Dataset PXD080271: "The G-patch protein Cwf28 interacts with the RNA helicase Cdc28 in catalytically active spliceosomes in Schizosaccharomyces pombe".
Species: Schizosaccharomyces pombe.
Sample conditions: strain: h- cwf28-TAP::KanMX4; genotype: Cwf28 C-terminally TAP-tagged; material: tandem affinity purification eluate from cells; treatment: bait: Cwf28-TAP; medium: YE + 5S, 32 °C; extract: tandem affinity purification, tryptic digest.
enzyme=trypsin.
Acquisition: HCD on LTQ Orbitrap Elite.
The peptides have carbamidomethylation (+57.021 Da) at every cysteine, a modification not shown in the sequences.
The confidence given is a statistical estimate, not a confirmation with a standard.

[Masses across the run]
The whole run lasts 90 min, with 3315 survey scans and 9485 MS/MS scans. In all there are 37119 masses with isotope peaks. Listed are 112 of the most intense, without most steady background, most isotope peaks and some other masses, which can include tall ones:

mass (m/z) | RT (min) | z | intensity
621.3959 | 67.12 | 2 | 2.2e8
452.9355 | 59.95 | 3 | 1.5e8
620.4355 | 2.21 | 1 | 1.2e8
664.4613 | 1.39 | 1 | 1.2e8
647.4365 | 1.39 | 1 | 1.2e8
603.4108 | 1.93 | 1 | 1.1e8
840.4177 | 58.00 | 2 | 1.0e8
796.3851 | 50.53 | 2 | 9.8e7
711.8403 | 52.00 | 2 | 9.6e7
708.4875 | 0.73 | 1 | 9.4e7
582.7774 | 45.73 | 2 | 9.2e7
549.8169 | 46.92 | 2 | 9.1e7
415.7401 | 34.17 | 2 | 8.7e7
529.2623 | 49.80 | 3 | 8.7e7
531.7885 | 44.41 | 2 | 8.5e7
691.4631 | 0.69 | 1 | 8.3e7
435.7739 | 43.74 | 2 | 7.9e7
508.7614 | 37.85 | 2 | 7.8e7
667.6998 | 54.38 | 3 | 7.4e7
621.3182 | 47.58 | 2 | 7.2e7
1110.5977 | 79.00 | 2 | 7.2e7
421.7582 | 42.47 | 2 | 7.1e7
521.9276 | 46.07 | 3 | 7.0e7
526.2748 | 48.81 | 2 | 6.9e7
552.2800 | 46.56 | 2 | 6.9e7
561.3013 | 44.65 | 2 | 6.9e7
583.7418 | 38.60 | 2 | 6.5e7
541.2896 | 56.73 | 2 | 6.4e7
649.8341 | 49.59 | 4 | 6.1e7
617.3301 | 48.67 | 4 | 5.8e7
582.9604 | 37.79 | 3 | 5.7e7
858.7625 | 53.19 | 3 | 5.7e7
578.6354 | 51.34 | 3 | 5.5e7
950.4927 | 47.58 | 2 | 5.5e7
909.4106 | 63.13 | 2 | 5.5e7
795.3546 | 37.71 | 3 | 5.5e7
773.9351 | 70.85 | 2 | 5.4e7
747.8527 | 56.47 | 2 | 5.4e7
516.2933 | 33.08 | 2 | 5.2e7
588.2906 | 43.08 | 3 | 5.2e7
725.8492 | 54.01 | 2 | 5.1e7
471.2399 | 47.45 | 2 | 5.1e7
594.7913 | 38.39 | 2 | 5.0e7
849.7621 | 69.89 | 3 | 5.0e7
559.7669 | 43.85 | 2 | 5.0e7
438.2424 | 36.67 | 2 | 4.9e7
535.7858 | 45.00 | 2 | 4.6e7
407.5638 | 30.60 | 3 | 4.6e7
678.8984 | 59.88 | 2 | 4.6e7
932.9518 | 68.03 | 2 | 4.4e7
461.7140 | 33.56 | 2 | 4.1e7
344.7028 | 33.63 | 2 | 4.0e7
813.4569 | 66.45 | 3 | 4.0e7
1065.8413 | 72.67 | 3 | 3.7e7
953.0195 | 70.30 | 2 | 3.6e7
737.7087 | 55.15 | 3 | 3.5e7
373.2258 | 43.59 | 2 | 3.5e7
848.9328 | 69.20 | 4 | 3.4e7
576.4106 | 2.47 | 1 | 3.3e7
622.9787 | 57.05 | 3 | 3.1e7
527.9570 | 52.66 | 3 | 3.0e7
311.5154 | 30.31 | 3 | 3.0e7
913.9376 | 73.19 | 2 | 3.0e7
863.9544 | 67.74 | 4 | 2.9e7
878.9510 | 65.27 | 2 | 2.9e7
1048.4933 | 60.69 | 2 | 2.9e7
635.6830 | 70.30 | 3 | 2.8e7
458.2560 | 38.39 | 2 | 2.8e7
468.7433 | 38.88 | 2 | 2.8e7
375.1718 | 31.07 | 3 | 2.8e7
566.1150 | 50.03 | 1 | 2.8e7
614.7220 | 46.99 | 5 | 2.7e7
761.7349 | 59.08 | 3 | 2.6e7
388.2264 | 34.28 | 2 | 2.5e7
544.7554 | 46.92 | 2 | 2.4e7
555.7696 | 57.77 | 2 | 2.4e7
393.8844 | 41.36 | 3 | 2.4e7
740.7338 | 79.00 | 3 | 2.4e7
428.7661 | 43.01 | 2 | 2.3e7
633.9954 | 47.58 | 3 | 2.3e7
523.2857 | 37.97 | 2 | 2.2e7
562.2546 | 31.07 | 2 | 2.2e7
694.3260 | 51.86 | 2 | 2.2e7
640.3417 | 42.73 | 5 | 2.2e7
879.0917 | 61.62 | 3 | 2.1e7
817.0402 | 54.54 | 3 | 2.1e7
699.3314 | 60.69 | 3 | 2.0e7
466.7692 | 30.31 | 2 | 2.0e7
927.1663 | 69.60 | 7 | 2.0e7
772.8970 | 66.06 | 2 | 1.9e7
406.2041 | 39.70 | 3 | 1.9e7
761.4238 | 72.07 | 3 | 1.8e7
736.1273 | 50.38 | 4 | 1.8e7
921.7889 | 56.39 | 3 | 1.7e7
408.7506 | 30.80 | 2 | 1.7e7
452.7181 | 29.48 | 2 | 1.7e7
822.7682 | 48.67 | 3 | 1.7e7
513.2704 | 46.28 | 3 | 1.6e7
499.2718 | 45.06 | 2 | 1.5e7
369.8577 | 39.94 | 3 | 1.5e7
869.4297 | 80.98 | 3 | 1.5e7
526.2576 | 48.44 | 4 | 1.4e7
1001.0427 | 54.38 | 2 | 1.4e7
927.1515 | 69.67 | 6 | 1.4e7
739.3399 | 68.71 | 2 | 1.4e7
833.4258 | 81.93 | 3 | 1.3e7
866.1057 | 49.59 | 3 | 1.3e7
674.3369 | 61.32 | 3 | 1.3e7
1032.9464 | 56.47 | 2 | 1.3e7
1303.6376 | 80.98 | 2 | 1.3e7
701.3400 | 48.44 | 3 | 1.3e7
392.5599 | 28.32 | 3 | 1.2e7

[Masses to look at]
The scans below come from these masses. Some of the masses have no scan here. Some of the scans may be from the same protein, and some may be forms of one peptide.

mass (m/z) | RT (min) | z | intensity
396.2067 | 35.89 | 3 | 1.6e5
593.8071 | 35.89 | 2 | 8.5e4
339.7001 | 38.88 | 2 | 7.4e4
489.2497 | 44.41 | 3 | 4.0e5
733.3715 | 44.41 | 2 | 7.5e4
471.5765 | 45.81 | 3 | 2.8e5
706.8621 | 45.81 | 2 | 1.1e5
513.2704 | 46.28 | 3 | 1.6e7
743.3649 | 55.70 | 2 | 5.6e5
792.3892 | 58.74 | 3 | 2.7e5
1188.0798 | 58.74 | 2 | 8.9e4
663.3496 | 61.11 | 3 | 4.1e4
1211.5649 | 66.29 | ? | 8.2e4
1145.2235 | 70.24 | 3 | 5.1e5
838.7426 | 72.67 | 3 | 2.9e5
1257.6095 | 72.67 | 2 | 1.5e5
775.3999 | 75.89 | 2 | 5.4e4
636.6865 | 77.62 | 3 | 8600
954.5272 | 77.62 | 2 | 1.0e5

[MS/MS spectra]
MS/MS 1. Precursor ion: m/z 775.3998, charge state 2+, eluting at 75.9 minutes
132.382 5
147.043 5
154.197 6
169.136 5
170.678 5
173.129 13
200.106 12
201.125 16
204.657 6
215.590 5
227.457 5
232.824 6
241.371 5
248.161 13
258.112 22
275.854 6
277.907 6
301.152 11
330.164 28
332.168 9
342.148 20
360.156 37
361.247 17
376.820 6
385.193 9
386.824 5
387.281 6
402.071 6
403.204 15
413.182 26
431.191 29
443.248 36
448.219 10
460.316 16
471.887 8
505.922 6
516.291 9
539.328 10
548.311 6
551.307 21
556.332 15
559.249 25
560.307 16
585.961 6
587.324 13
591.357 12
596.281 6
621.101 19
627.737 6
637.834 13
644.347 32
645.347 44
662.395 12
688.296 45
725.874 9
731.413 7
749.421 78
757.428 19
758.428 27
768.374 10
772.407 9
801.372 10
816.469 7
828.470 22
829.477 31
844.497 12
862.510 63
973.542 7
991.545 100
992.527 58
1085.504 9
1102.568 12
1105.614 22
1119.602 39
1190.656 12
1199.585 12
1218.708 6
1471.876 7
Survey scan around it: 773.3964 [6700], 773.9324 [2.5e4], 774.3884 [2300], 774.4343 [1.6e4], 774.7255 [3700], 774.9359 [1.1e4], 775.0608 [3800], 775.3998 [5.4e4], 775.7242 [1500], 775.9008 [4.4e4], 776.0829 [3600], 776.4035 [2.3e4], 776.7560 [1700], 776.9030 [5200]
First choice: [Gln->pyro-Glu]-QFTAQEISAMVLTK
Confidence in the match: 0.99
Marked peaks:
248.161 y2
361.247 y3
460.316 y4
591.357 y5
662.395 y6
749.421 y7
862.510 y8
991.545 y9
1119.602 y10
560.307 y10 2+
1190.656 y11
360.156 b3
431.191 b4
559.249 b5
688.296 b6
801.372 b7
731.413 y7-H2O
844.497 y8-H2O
973.542 y9-H2O
1102.568 y10-NH3
551.307 y10-H2O 2+
587.324 y11-NH3 2+
637.834 y12-NH3 2+
342.148 b3-H2O
413.182 b4-H2O
173.129 internal IS-CO
201.125 internal IS
258.112 internal QE
301.152 internal TAQ
330.164 internal EIS
403.204 internal ISAM
448.219 internal FTAQ

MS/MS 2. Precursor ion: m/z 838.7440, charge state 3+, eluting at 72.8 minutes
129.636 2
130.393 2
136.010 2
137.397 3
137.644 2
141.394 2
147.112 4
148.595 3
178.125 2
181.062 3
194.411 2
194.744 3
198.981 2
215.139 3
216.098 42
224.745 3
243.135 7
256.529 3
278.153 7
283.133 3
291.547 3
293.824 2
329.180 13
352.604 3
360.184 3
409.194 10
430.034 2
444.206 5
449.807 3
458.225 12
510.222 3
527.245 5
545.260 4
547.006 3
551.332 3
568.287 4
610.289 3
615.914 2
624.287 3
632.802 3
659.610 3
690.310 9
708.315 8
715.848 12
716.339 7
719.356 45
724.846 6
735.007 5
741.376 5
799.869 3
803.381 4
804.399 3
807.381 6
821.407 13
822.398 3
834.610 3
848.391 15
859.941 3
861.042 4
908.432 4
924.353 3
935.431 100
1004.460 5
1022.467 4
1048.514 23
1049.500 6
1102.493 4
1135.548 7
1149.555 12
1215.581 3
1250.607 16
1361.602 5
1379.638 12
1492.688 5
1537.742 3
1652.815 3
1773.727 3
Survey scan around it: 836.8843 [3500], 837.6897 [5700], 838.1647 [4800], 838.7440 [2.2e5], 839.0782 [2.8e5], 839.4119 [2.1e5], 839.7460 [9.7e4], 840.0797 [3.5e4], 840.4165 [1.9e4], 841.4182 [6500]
First choice: SQLESYISNIETTISEPNVMMK
Confidence in the match: 0.99
Marked peaks:
147.112 y1
278.153 y2
409.194 y3
719.356 y6
360.184 y6 2+
848.391 y7
935.431 y8
1048.514 y9
1149.555 y10
1250.607 y11
1379.638 y12
216.098 b2
329.180 b3
458.225 b4
545.260 b5
708.315 b6
821.407 b7
908.432 b8
1022.467 b9
1135.548 b10
527.245 b5-H2O
690.310 b6-H2O
803.381 b7-H2O
1004.460 b9-H2O
215.139 internal TI
243.135 internal LE
444.206 internal SNIE

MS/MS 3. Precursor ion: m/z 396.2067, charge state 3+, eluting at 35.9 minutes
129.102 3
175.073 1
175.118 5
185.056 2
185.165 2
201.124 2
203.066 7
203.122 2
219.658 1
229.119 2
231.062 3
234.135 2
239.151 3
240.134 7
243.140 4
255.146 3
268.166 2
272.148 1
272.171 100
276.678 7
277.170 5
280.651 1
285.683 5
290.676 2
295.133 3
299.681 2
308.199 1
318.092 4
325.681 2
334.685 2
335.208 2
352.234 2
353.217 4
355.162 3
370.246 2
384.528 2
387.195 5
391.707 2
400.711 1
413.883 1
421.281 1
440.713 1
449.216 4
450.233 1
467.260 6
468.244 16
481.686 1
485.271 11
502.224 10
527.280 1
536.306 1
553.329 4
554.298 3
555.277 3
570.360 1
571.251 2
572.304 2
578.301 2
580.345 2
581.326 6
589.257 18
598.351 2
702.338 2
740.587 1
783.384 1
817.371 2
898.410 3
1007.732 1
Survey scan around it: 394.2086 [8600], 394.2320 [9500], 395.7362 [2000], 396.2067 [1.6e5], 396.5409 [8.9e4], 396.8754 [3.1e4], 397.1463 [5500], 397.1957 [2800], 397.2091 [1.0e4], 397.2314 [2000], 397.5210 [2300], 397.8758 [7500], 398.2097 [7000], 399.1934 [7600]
First choice: QKIDISDDPR
Confidence in the match: 0.99
Marked peaks:
175.118 y1
272.171 y2
387.195 y3
502.224 y4
589.257 y5
295.133 y5 2+
702.338 y6
817.371 y7
370.246 b3
485.271 b4
243.140 b4 2+
598.351 b5
299.681 b5 2+
400.711 b7 2+
255.146 y2-NH3
571.251 y5-H2O
239.151 b2-H2O
240.134 b2-NH3
352.234 b3-H2O
353.217 b3-NH3
467.260 b4-H2O
468.244 b4-NH3
234.135 b4-H2O 2+
580.345 b5-H2O
581.326 b5-NH3
290.676 b5-H2O 2+
334.685 b6-NH3 2+
783.384 b7-NH3
391.707 b7-H2O 2+
898.410 b8-NH3
449.216 b8-H2O 2+
570.360 a5
175.073 internal SD-CO
185.056 internal SD-H2O
201.124 internal IS
203.066 internal SD
229.119 internal ID
231.062 internal DD
318.092 internal SDD

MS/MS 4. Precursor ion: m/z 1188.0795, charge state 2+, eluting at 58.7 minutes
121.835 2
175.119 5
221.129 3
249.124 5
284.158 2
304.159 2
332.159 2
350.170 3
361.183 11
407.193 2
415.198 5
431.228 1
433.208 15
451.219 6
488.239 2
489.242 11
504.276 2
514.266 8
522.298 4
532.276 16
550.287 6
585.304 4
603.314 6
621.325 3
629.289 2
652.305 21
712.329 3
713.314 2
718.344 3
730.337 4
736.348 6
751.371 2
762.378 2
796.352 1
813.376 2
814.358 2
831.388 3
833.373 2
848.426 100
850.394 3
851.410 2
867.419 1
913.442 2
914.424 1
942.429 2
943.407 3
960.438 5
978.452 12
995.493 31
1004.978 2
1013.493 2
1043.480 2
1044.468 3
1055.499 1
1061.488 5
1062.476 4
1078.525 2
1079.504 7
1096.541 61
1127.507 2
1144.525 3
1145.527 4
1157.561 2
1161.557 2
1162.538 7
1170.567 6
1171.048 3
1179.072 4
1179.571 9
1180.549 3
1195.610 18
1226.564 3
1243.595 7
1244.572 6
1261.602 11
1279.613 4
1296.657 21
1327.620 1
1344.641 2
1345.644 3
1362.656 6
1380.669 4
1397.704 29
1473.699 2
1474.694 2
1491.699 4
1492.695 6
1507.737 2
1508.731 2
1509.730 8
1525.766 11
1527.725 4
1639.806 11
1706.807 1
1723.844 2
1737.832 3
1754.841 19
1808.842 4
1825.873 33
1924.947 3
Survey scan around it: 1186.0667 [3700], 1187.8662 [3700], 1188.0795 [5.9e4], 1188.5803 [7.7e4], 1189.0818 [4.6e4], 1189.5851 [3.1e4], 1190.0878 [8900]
First choice: TFTTVADNQTTVTFPVYQGER
Confidence in the match: 0.99
Marked peaks:
175.119 y1
304.159 y2
361.183 y3
489.242 y4
652.305 y5
751.371 y6
848.426 y7
995.493 y8
1096.541 y9
1195.610 y10
1296.657 y11
1397.704 y12
1525.766 y13
1639.806 y14
1754.841 y15
1825.873 y16
913.442 y16 2+
1924.947 y17
1013.493 y18 2+
249.124 b2
350.170 b3
451.219 b4
550.287 b5
621.325 b6
736.348 b7
850.394 b8
978.452 b9
1079.504 b10
1180.549 b11
1279.613 b12
1380.669 b13
1527.725 b14
1723.844 b16
1078.525 y9-H2O
1508.731 y13-NH3
1808.842 y16-NH3
1004.978 y18-NH3 2+
1055.499 y19-NH3 2+
332.159 b3-H2O
433.208 b4-H2O
532.276 b5-H2O
603.314 b6-H2O
718.344 b7-H2O
833.373 b8-NH3
960.438 b9-H2O
1061.488 b10-H2O
1062.476 b10-NH3
1162.538 b11-H2O
1261.602 b12-H2O
1362.656 b13-H2O
1509.730 b14-H2O
221.129 a2
1179.072 parent-H2O 2+
1179.571 parent-NH3 2+

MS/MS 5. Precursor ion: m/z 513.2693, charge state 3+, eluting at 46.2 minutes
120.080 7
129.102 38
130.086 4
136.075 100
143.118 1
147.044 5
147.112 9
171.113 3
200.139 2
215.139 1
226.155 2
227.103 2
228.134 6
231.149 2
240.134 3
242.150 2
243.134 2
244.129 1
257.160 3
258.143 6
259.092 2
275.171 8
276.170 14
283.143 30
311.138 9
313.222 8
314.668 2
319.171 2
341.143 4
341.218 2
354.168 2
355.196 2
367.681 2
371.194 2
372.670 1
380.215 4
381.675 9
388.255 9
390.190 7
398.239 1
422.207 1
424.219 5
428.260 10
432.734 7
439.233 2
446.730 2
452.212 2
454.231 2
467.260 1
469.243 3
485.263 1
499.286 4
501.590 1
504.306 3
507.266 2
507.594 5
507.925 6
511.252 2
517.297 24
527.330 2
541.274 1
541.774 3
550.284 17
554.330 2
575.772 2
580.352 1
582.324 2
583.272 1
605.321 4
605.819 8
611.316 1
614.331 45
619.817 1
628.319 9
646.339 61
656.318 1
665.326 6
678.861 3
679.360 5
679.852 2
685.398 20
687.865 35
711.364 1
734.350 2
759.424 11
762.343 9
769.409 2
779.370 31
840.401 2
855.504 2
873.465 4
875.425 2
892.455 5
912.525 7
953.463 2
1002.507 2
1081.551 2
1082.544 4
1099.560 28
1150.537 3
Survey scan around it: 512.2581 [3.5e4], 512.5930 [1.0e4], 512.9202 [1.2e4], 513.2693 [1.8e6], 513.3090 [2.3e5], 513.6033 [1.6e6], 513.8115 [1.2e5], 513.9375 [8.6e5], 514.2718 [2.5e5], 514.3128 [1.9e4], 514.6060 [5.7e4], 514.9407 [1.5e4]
First choice: none found

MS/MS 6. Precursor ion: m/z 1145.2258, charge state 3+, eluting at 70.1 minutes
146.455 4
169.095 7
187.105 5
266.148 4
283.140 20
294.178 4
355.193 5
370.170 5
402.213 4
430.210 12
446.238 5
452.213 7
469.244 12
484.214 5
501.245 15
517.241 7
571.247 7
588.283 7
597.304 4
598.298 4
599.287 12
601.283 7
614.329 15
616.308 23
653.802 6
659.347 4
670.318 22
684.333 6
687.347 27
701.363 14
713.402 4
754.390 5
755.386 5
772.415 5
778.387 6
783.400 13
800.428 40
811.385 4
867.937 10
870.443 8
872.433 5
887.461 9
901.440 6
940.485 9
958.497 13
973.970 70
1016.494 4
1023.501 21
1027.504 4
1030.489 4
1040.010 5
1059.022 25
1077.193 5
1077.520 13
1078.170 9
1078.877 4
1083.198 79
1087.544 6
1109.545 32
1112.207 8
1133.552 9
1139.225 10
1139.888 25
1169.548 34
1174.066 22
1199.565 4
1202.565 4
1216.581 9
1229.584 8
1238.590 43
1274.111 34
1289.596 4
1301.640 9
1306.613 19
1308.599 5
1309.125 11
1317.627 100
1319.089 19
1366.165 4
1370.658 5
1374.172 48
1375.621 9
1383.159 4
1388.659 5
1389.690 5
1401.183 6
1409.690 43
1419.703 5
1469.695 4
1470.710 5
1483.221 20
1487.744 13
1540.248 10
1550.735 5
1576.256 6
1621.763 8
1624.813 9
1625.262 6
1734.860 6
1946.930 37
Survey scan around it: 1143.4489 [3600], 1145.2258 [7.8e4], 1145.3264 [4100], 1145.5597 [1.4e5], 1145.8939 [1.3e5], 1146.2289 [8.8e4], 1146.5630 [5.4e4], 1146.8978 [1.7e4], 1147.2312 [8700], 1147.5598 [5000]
First choice: VSPANFALSAEETAVPDIAMLHPESADFQTFK
Confidence in the match: 0.99
Marked peaks:
294.178 y2
1169.548 y10
1306.613 y11
653.802 y11 2+
1419.703 y12
1550.735 y13
1621.763 y14
811.385 y14 2+
1734.860 y15
867.937 y15 2+
1946.930 y17
973.970 y17 2+
1023.501 y18 2+
1059.022 y19 2+
1109.545 y20 2+
1174.066 y21 2+
1238.590 y22 2+
1274.111 y23 2+
1374.172 y25 2+
1409.690 y26 2+
1483.221 y27 2+
1540.248 y28 2+
1083.198 y30 3+
1112.207 y31 3+
187.105 b2
355.193 b4
469.244 b5
616.308 b6
687.347 b7
800.428 b8
887.461 b9
958.497 b10
1087.544 b11
1216.581 b12
1317.627 b13
1388.659 b14
1487.744 b15
1289.596 y11-NH3
1229.584 y22-H2O 2+
1308.599 y24-H2O 2+
1309.125 y24-NH3 2+
1401.183 y26-NH3 2+
169.095 b2-H2O
266.148 b3-H2O
452.213 b5-NH3
598.298 b6-H2O
599.287 b6-NH3
670.318 b7-NH3
783.400 b8-NH3
870.443 b9-NH3
940.485 b10-H2O
1199.565 b12-NH3
1370.658 b14-H2O
1470.710 b15-NH3
659.347 a7
1139.225 parent-H2O 3+
283.140 internal PAN
370.170 internal SPAN
430.210 internal PANF
446.238 internal NFAL
501.245 internal PANFA
614.329 internal PANFAL

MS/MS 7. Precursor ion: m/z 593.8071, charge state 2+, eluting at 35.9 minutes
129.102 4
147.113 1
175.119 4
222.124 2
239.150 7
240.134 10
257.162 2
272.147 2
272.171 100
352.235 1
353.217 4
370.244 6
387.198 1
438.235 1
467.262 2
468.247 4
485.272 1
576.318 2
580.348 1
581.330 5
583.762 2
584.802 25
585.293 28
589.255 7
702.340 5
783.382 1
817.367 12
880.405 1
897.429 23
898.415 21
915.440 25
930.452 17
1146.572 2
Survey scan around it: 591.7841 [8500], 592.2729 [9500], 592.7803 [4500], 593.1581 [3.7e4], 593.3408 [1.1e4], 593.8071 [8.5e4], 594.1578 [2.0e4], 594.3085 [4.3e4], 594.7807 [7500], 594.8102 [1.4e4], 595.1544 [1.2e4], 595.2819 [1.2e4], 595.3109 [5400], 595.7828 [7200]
Same neutral mass as scan 3, at another charge and at about the same time. Shared peaks include scan 3's b3, b4, y1, y2, y3, y5, y6 and y7.
First choice: QKIDISDDPR
Confidence in the match: 0.99
Marked peaks:
175.119 y1
272.171 y2
387.198 y3
589.255 y5
702.340 y6
817.367 y7
930.452 y8
257.162 b2
370.244 b3
485.272 b4
915.440 b8
239.150 b2-H2O
240.134 b2-NH3
352.235 b3-H2O
353.217 b3-NH3
467.262 b4-H2O
468.247 b4-NH3
580.348 b5-H2O
581.330 b5-NH3
783.382 b7-NH3
897.429 b8-H2O
898.415 b8-NH3
584.802 parent-H2O 2+
585.293 parent-NH3 2+

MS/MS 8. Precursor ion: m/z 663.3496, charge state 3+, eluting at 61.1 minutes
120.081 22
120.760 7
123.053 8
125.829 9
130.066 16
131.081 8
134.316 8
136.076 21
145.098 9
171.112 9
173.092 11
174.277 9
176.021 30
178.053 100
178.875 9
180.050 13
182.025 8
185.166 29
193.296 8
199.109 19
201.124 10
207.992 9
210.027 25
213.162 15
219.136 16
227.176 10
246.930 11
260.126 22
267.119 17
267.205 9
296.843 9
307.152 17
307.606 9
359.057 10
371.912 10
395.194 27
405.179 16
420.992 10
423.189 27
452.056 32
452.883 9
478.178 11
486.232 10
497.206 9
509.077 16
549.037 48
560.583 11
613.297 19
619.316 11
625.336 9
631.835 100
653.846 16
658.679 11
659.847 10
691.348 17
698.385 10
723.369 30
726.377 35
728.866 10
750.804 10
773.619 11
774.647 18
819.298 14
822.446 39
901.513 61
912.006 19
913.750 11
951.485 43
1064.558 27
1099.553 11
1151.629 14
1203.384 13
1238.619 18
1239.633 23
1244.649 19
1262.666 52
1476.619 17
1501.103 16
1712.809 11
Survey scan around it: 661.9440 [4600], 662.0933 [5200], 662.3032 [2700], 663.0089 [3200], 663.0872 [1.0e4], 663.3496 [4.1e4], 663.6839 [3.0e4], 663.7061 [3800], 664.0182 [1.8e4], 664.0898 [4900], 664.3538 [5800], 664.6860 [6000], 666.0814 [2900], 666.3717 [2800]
First choice: VIDNNGIPTIEVNYLGEK
Confidence in the match: 0.90
Marked peaks:
723.369 y6
822.446 y7
951.485 y8
1064.558 y9
1262.666 y11
631.835 y11 2+
213.162 b2
613.297 b6
726.377 b7
130.066 y2-NH3 2+
1244.649 y11-H2O
185.166 a2
698.385 a7
136.076 immonium Y

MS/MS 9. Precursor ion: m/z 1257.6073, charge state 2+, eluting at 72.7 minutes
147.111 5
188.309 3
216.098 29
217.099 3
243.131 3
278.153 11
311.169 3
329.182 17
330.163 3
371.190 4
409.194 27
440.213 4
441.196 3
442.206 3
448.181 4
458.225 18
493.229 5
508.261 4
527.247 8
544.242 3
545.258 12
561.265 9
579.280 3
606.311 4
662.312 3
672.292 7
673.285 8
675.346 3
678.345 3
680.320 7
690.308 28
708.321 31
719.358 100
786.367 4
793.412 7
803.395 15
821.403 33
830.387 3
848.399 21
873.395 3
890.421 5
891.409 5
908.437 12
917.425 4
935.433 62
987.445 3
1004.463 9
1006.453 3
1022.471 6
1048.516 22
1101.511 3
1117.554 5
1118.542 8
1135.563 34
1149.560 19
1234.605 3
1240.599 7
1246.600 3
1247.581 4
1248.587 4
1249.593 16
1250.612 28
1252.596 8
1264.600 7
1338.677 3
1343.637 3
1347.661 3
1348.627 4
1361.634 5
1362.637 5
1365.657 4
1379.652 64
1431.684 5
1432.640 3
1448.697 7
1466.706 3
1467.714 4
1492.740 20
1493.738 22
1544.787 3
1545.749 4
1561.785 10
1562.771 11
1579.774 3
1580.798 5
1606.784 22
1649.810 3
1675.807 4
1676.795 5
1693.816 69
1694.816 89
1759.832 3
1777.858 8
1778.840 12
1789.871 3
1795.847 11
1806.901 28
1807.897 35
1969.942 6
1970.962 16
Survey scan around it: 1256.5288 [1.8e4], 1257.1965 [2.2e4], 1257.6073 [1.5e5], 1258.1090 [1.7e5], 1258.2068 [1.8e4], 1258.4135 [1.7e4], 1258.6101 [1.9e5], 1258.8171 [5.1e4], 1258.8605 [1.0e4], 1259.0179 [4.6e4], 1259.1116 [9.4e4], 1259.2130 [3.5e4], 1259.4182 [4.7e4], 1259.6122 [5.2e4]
The same neutral mass as scan 2, in a different charge state and at about the same time. Recurring here: scan 2's y3, y6, y7, y8, y9, y10, y11 and y12.
First choice: SQLESYISNIETTISEPNVMMK
Confidence in the match: 0.99
Marked peaks:
147.111 y1
278.153 y2
409.194 y3
508.261 y4
719.358 y6
848.399 y7
935.433 y8
1048.516 y9
1149.560 y10
1250.612 y11
1379.652 y12
1492.740 y13
1606.784 y14
1693.816 y15
1806.901 y16
1969.942 y17
216.098 b2
329.182 b3
458.225 b4
545.258 b5
708.321 b6
821.403 b7
908.437 b8
1022.471 b9
1135.563 b10
1264.600 b11
1365.657 b12
1466.706 b13
1579.774 b14
1795.847 b16
830.387 y7-H2O
917.425 y8-H2O
1361.634 y12-H2O
1362.637 y12-NH3
1675.807 y15-H2O
1676.795 y15-NH3
1789.871 y16-NH3
311.169 b3-H2O
440.213 b4-H2O
441.196 b4-NH3
527.247 b5-H2O
690.308 b6-H2O
803.395 b7-H2O
890.421 b8-H2O
891.409 b8-NH3
1004.463 b9-H2O
1117.554 b10-H2O
1118.542 b10-NH3
1246.600 b11-H2O
1247.581 b11-NH3
1348.627 b12-NH3
1448.697 b13-H2O
1561.785 b14-H2O
1562.771 b14-NH3
1777.858 b16-H2O
1778.840 b16-NH3
680.320 a6
793.412 a7
371.190 internal QLE
493.229 internal LESY
1248.587 b11-NH3 iso1
1467.714 b13 iso1
1493.738 y13 iso1
1694.816 y15 iso1
1807.897 y16 iso1

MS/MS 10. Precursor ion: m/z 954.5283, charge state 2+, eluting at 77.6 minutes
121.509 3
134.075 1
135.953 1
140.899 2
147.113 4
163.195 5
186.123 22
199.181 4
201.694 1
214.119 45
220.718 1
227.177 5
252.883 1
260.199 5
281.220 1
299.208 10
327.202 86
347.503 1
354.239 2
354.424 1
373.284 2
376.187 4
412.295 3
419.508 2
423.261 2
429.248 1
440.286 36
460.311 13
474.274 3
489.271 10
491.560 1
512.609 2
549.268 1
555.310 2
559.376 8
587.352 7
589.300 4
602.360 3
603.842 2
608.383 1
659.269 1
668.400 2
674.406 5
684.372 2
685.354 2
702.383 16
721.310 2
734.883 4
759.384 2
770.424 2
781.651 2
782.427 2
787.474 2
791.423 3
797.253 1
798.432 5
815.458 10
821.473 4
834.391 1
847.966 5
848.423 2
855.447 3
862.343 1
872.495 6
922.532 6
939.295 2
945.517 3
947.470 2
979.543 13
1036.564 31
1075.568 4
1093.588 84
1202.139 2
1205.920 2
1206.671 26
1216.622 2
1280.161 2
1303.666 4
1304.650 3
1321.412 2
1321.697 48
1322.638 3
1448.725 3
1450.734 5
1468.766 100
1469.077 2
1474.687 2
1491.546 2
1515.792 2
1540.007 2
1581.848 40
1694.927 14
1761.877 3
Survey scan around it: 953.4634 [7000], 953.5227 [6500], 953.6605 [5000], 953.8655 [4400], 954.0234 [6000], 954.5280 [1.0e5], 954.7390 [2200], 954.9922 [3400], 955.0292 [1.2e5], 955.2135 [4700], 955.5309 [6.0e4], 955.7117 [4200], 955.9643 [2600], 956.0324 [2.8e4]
First choice: NVLIFDLGGGTFDVSLLK
Confidence in the match: 0.99
Marked peaks:
147.113 y1
260.199 y2
373.284 y3
460.311 y4
559.376 y5
674.406 y6
821.473 y7
922.532 y8
979.543 y9
1036.564 y10
1093.588 y11
1206.671 y12
603.842 y12 2+
1321.697 y13
1468.766 y14
734.883 y14 2+
1581.848 y15
791.423 y15 2+
1694.927 y16
847.966 y16 2+
214.119 b2
327.202 b3
440.286 b4
587.352 b5
702.383 b6
815.458 b7
872.495 b8
1448.725 b14
1075.568 y11-H2O
1303.666 y13-H2O
1304.650 y13-NH3
1450.734 y14-H2O
782.427 y15-H2O 2+
423.261 b4-NH3
684.372 b6-H2O
685.354 b6-NH3
798.432 b7-NH3
855.447 b8-NH3
1216.622 b12-H2O
186.123 a2
299.208 a3
787.474 a7
945.517 parent-H2O 2+
199.181 internal LI-CO
227.177 internal LI
376.187 internal IFD
489.271 internal LIFD

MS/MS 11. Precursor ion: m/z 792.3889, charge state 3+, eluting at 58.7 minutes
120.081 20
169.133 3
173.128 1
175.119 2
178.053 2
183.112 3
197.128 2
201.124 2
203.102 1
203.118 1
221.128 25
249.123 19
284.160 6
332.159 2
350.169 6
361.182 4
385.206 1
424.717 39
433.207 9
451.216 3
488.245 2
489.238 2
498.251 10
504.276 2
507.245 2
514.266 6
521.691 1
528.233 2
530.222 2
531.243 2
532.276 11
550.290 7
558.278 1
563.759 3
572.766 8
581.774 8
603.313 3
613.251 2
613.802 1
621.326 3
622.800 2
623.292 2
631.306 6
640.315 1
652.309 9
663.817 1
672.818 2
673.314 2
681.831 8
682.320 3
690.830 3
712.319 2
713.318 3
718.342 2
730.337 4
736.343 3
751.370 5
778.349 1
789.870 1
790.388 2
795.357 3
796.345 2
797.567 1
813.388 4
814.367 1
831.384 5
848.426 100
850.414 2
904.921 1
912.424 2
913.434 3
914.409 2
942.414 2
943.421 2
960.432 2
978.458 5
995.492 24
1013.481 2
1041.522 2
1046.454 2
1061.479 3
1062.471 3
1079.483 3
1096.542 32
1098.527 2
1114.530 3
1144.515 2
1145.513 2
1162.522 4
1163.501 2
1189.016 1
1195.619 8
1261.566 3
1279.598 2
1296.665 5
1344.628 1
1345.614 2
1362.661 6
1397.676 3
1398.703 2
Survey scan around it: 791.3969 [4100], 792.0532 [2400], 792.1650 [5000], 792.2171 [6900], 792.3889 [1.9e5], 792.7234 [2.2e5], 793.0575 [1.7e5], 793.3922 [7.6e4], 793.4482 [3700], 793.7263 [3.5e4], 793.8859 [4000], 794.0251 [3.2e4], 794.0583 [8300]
The same neutral mass as scan 4, in a different charge state and at about the same time. Shared peaks include that scan's y6, y7, y8, y9, y10, y11, y16 2+ and y18 2+.
First choice: TFTTVADNQTTVTFPVYQGER
Confidence in the match: 0.99
Marked peaks:
175.119 y1
361.182 y3
489.238 y4
652.309 y5
751.370 y6
848.426 y7
424.717 y7 2+
995.492 y8
498.251 y8 2+
1096.542 y9
1195.619 y10
1296.665 y11
913.434 y16 2+
1013.481 y18 2+
249.123 b2
350.169 b3
451.216 b4
550.290 b5
621.326 b6
736.343 b7
978.458 b9
1079.483 b10
1279.598 b12
831.384 y7-NH3
640.315 y11-NH3 2+
690.830 y12-NH3 2+
904.921 y16-NH3 2+
332.159 b3-H2O
433.207 b4-H2O
532.276 b5-H2O
603.313 b6-H2O
718.342 b7-H2O
960.432 b9-H2O
1061.479 b10-H2O
1062.471 b10-NH3
1162.522 b11-H2O
1163.501 b11-NH3
1362.661 b13-H2O
221.128 a2
169.133 internal PV-CO
173.128 internal TV-CO
183.112 internal TV-H2O
197.128 internal PV
201.124 internal TV
203.102 internal TT
120.081 immonium F

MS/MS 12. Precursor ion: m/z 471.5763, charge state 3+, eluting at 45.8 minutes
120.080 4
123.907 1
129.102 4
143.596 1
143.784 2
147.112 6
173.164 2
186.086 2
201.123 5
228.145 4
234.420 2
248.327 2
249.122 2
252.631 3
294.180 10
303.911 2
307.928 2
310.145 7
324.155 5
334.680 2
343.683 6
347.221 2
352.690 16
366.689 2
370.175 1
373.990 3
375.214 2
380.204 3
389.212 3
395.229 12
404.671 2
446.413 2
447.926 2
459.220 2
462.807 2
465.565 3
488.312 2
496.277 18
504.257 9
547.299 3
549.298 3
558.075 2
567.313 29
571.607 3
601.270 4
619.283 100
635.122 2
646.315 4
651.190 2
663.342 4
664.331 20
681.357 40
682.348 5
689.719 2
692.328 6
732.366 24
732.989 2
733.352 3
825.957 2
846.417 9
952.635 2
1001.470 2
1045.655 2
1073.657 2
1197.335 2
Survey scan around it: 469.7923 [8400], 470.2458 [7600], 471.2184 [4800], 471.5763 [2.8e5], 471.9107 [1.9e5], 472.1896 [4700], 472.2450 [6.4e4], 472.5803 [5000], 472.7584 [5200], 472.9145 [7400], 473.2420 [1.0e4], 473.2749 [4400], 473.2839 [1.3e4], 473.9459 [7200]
First choice: ARFEDINATTFK
Confidence in the match: 0.99
Marked peaks:
147.112 y1
294.180 y2
395.229 y3
496.277 y4
567.313 y5
681.357 y6
228.145 b2
375.214 b3
504.257 b4
252.631 b4 2+
619.283 b5
310.145 b5 2+
732.366 b6
366.689 b6 2+
846.417 b7
129.102 y1-H2O
549.298 y5-H2O
663.342 y6-H2O
664.331 y6-NH3
389.212 y7-NH3 2+
601.270 b5-H2O
1001.470 b9-NH3
347.221 a3
186.086 internal NA
249.122 internal TF
120.080 immonium F

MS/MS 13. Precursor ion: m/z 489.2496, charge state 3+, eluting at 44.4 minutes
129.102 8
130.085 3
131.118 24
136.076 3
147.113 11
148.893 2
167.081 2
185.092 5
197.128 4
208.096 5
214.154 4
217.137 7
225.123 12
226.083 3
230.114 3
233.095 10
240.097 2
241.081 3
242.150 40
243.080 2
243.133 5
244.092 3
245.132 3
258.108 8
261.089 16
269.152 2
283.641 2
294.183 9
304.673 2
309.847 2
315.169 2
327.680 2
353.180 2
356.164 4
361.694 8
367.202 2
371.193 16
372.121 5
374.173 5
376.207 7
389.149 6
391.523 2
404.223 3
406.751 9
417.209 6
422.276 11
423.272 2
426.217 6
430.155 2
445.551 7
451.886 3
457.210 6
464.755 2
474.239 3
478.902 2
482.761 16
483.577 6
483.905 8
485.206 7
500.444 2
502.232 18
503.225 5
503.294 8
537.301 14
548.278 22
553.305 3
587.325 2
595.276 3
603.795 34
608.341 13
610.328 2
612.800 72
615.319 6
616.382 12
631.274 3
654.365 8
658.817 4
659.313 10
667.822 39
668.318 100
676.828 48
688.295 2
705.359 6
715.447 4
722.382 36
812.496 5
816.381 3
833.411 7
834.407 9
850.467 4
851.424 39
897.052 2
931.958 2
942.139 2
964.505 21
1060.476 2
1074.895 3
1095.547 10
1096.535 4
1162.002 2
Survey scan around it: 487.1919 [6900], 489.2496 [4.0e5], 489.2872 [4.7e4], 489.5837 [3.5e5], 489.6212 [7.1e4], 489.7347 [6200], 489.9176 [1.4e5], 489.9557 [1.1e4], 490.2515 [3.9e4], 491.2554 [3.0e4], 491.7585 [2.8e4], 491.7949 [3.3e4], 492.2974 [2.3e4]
First choice: IQEMIENADKFK
Confidence in the match: 0.99
Marked peaks:
147.113 y1
294.183 y2
422.276 y3
537.301 y4
269.152 y4 2+
608.341 y5
304.673 y5 2+
722.382 y6
361.694 y6 2+
851.424 y7
426.217 y7 2+
964.505 y8
482.761 y8 2+
1095.547 y9
548.278 y9 2+
612.800 y10 2+
676.828 y11 2+
242.150 b2
371.193 b3
502.232 b4
615.319 b5
129.102 y1-H2O
130.085 y1-NH3
705.359 y6-NH3
833.411 y7-H2O
834.407 y7-NH3
417.209 y7-H2O 2+
474.239 y8-NH3 2+
603.795 y10-H2O 2+
667.822 y11-H2O 2+
668.318 y11-NH3 2+
225.123 b2-NH3
353.180 b3-H2O
485.206 b4-NH3
214.154 a2
587.325 a5
483.577 parent-NH3 3+
217.137 internal MI-CO
226.083 internal EN-H2O
230.114 internal QE-CO
233.095 internal EM-CO
240.097 internal QE-H2O
243.080 internal EM-H2O
243.133 internal IE
244.092 internal EN
245.132 internal MI
258.108 internal QE
261.089 internal EM
356.164 internal EMI-H2O
374.173 internal EMI
389.149 internal QEM
430.155 internal ENAD
Further peaks fit a co-eluting peptide: GRLPETPVIVQTR, charge 3, m/z 489.29; its peaks: y3 404.223, y4 503.294, b5 553.305, y6 715.447, y7 812.496

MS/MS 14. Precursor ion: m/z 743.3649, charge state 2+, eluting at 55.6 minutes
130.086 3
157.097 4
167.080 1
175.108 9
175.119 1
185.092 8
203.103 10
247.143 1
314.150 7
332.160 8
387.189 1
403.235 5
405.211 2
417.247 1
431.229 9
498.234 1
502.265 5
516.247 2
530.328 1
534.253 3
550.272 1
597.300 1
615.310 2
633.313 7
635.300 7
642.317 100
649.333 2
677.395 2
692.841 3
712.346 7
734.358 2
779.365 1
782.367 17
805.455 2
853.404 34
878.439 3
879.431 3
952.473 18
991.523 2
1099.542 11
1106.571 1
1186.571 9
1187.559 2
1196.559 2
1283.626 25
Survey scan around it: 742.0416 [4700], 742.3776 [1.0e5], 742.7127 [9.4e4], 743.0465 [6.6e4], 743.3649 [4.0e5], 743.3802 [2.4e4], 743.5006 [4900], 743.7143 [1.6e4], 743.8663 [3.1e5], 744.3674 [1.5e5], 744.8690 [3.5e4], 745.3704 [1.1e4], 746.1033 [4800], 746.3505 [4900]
First choice: TTPSFVAFTETER
Confidence in the match: 0.99
Marked peaks:
175.119 y1
405.211 y3
635.300 y5
782.367 y6
853.404 y7
1099.542 y9
550.272 y9 2+
1186.571 y10
1283.626 y11
642.317 y11 2+
692.841 y12 2+
203.103 b2
387.189 b4
534.253 b5
952.473 b9
185.092 b2-H2O
516.247 b5-H2O
615.310 b6-H2O
175.108 a2
734.358 parent-H2O 2+
247.143 internal FV
314.150 internal PSF-H2O
332.160 internal PSF
431.229 internal PSFV
502.265 internal PSFVA
649.333 internal PSFVAF

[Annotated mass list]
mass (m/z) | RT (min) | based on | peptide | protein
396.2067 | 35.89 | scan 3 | QKIDISDDPR | sks2
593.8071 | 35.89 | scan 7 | QKIDISDDPR | sks2
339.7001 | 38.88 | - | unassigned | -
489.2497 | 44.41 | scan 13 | IQEMIENADKFK | sks2
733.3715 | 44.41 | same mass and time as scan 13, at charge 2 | IQEMIENADKFK | sks2
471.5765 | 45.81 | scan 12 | ARFEDINATTFK | sks2
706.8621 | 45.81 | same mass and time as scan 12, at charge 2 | ARFEDINATTFK | sks2
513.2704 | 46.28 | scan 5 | unassigned | -
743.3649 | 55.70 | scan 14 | TTPSFVAFTETER | sks2
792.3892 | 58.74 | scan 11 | TFTTVADNQTTVTFPVYQGER | sks2
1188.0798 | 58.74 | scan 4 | TFTTVADNQTTVTFPVYQGER | sks2
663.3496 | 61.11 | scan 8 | VIDNNGIPTIEVNYLGEK | sks2
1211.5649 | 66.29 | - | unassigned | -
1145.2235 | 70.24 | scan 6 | VSPANFALSAEETAVPDIAMLHPESADFQTFK | SPBC428.12c
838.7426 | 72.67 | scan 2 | SQLESYISNIETTISEPNVMMK | sks2
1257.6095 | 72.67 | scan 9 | SQLESYISNIETTISEPNVMMK | sks2
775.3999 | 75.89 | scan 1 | [Gln->pyro-Glu]-QFTAQEISAMVLTK | sks2
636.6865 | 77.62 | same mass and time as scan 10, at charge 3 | NVLIFDLGGGTFDVSLLK | sks2
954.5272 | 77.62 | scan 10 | NVLIFDLGGGTFDVSLLK | sks2

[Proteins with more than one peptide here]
- Scans 1, 2, 3, 4, 7, 8, 9, 10, 11, 12, 13 and 14: 9 peptides of Ribosome-associated molecular chaperone sks2 (sks2, Q10284). These scans cover residues 39-51, 96-113, 115-128, 196-213, 251-260, 302-313, 430-450, 518-529 and 543-564 of its 613 residues.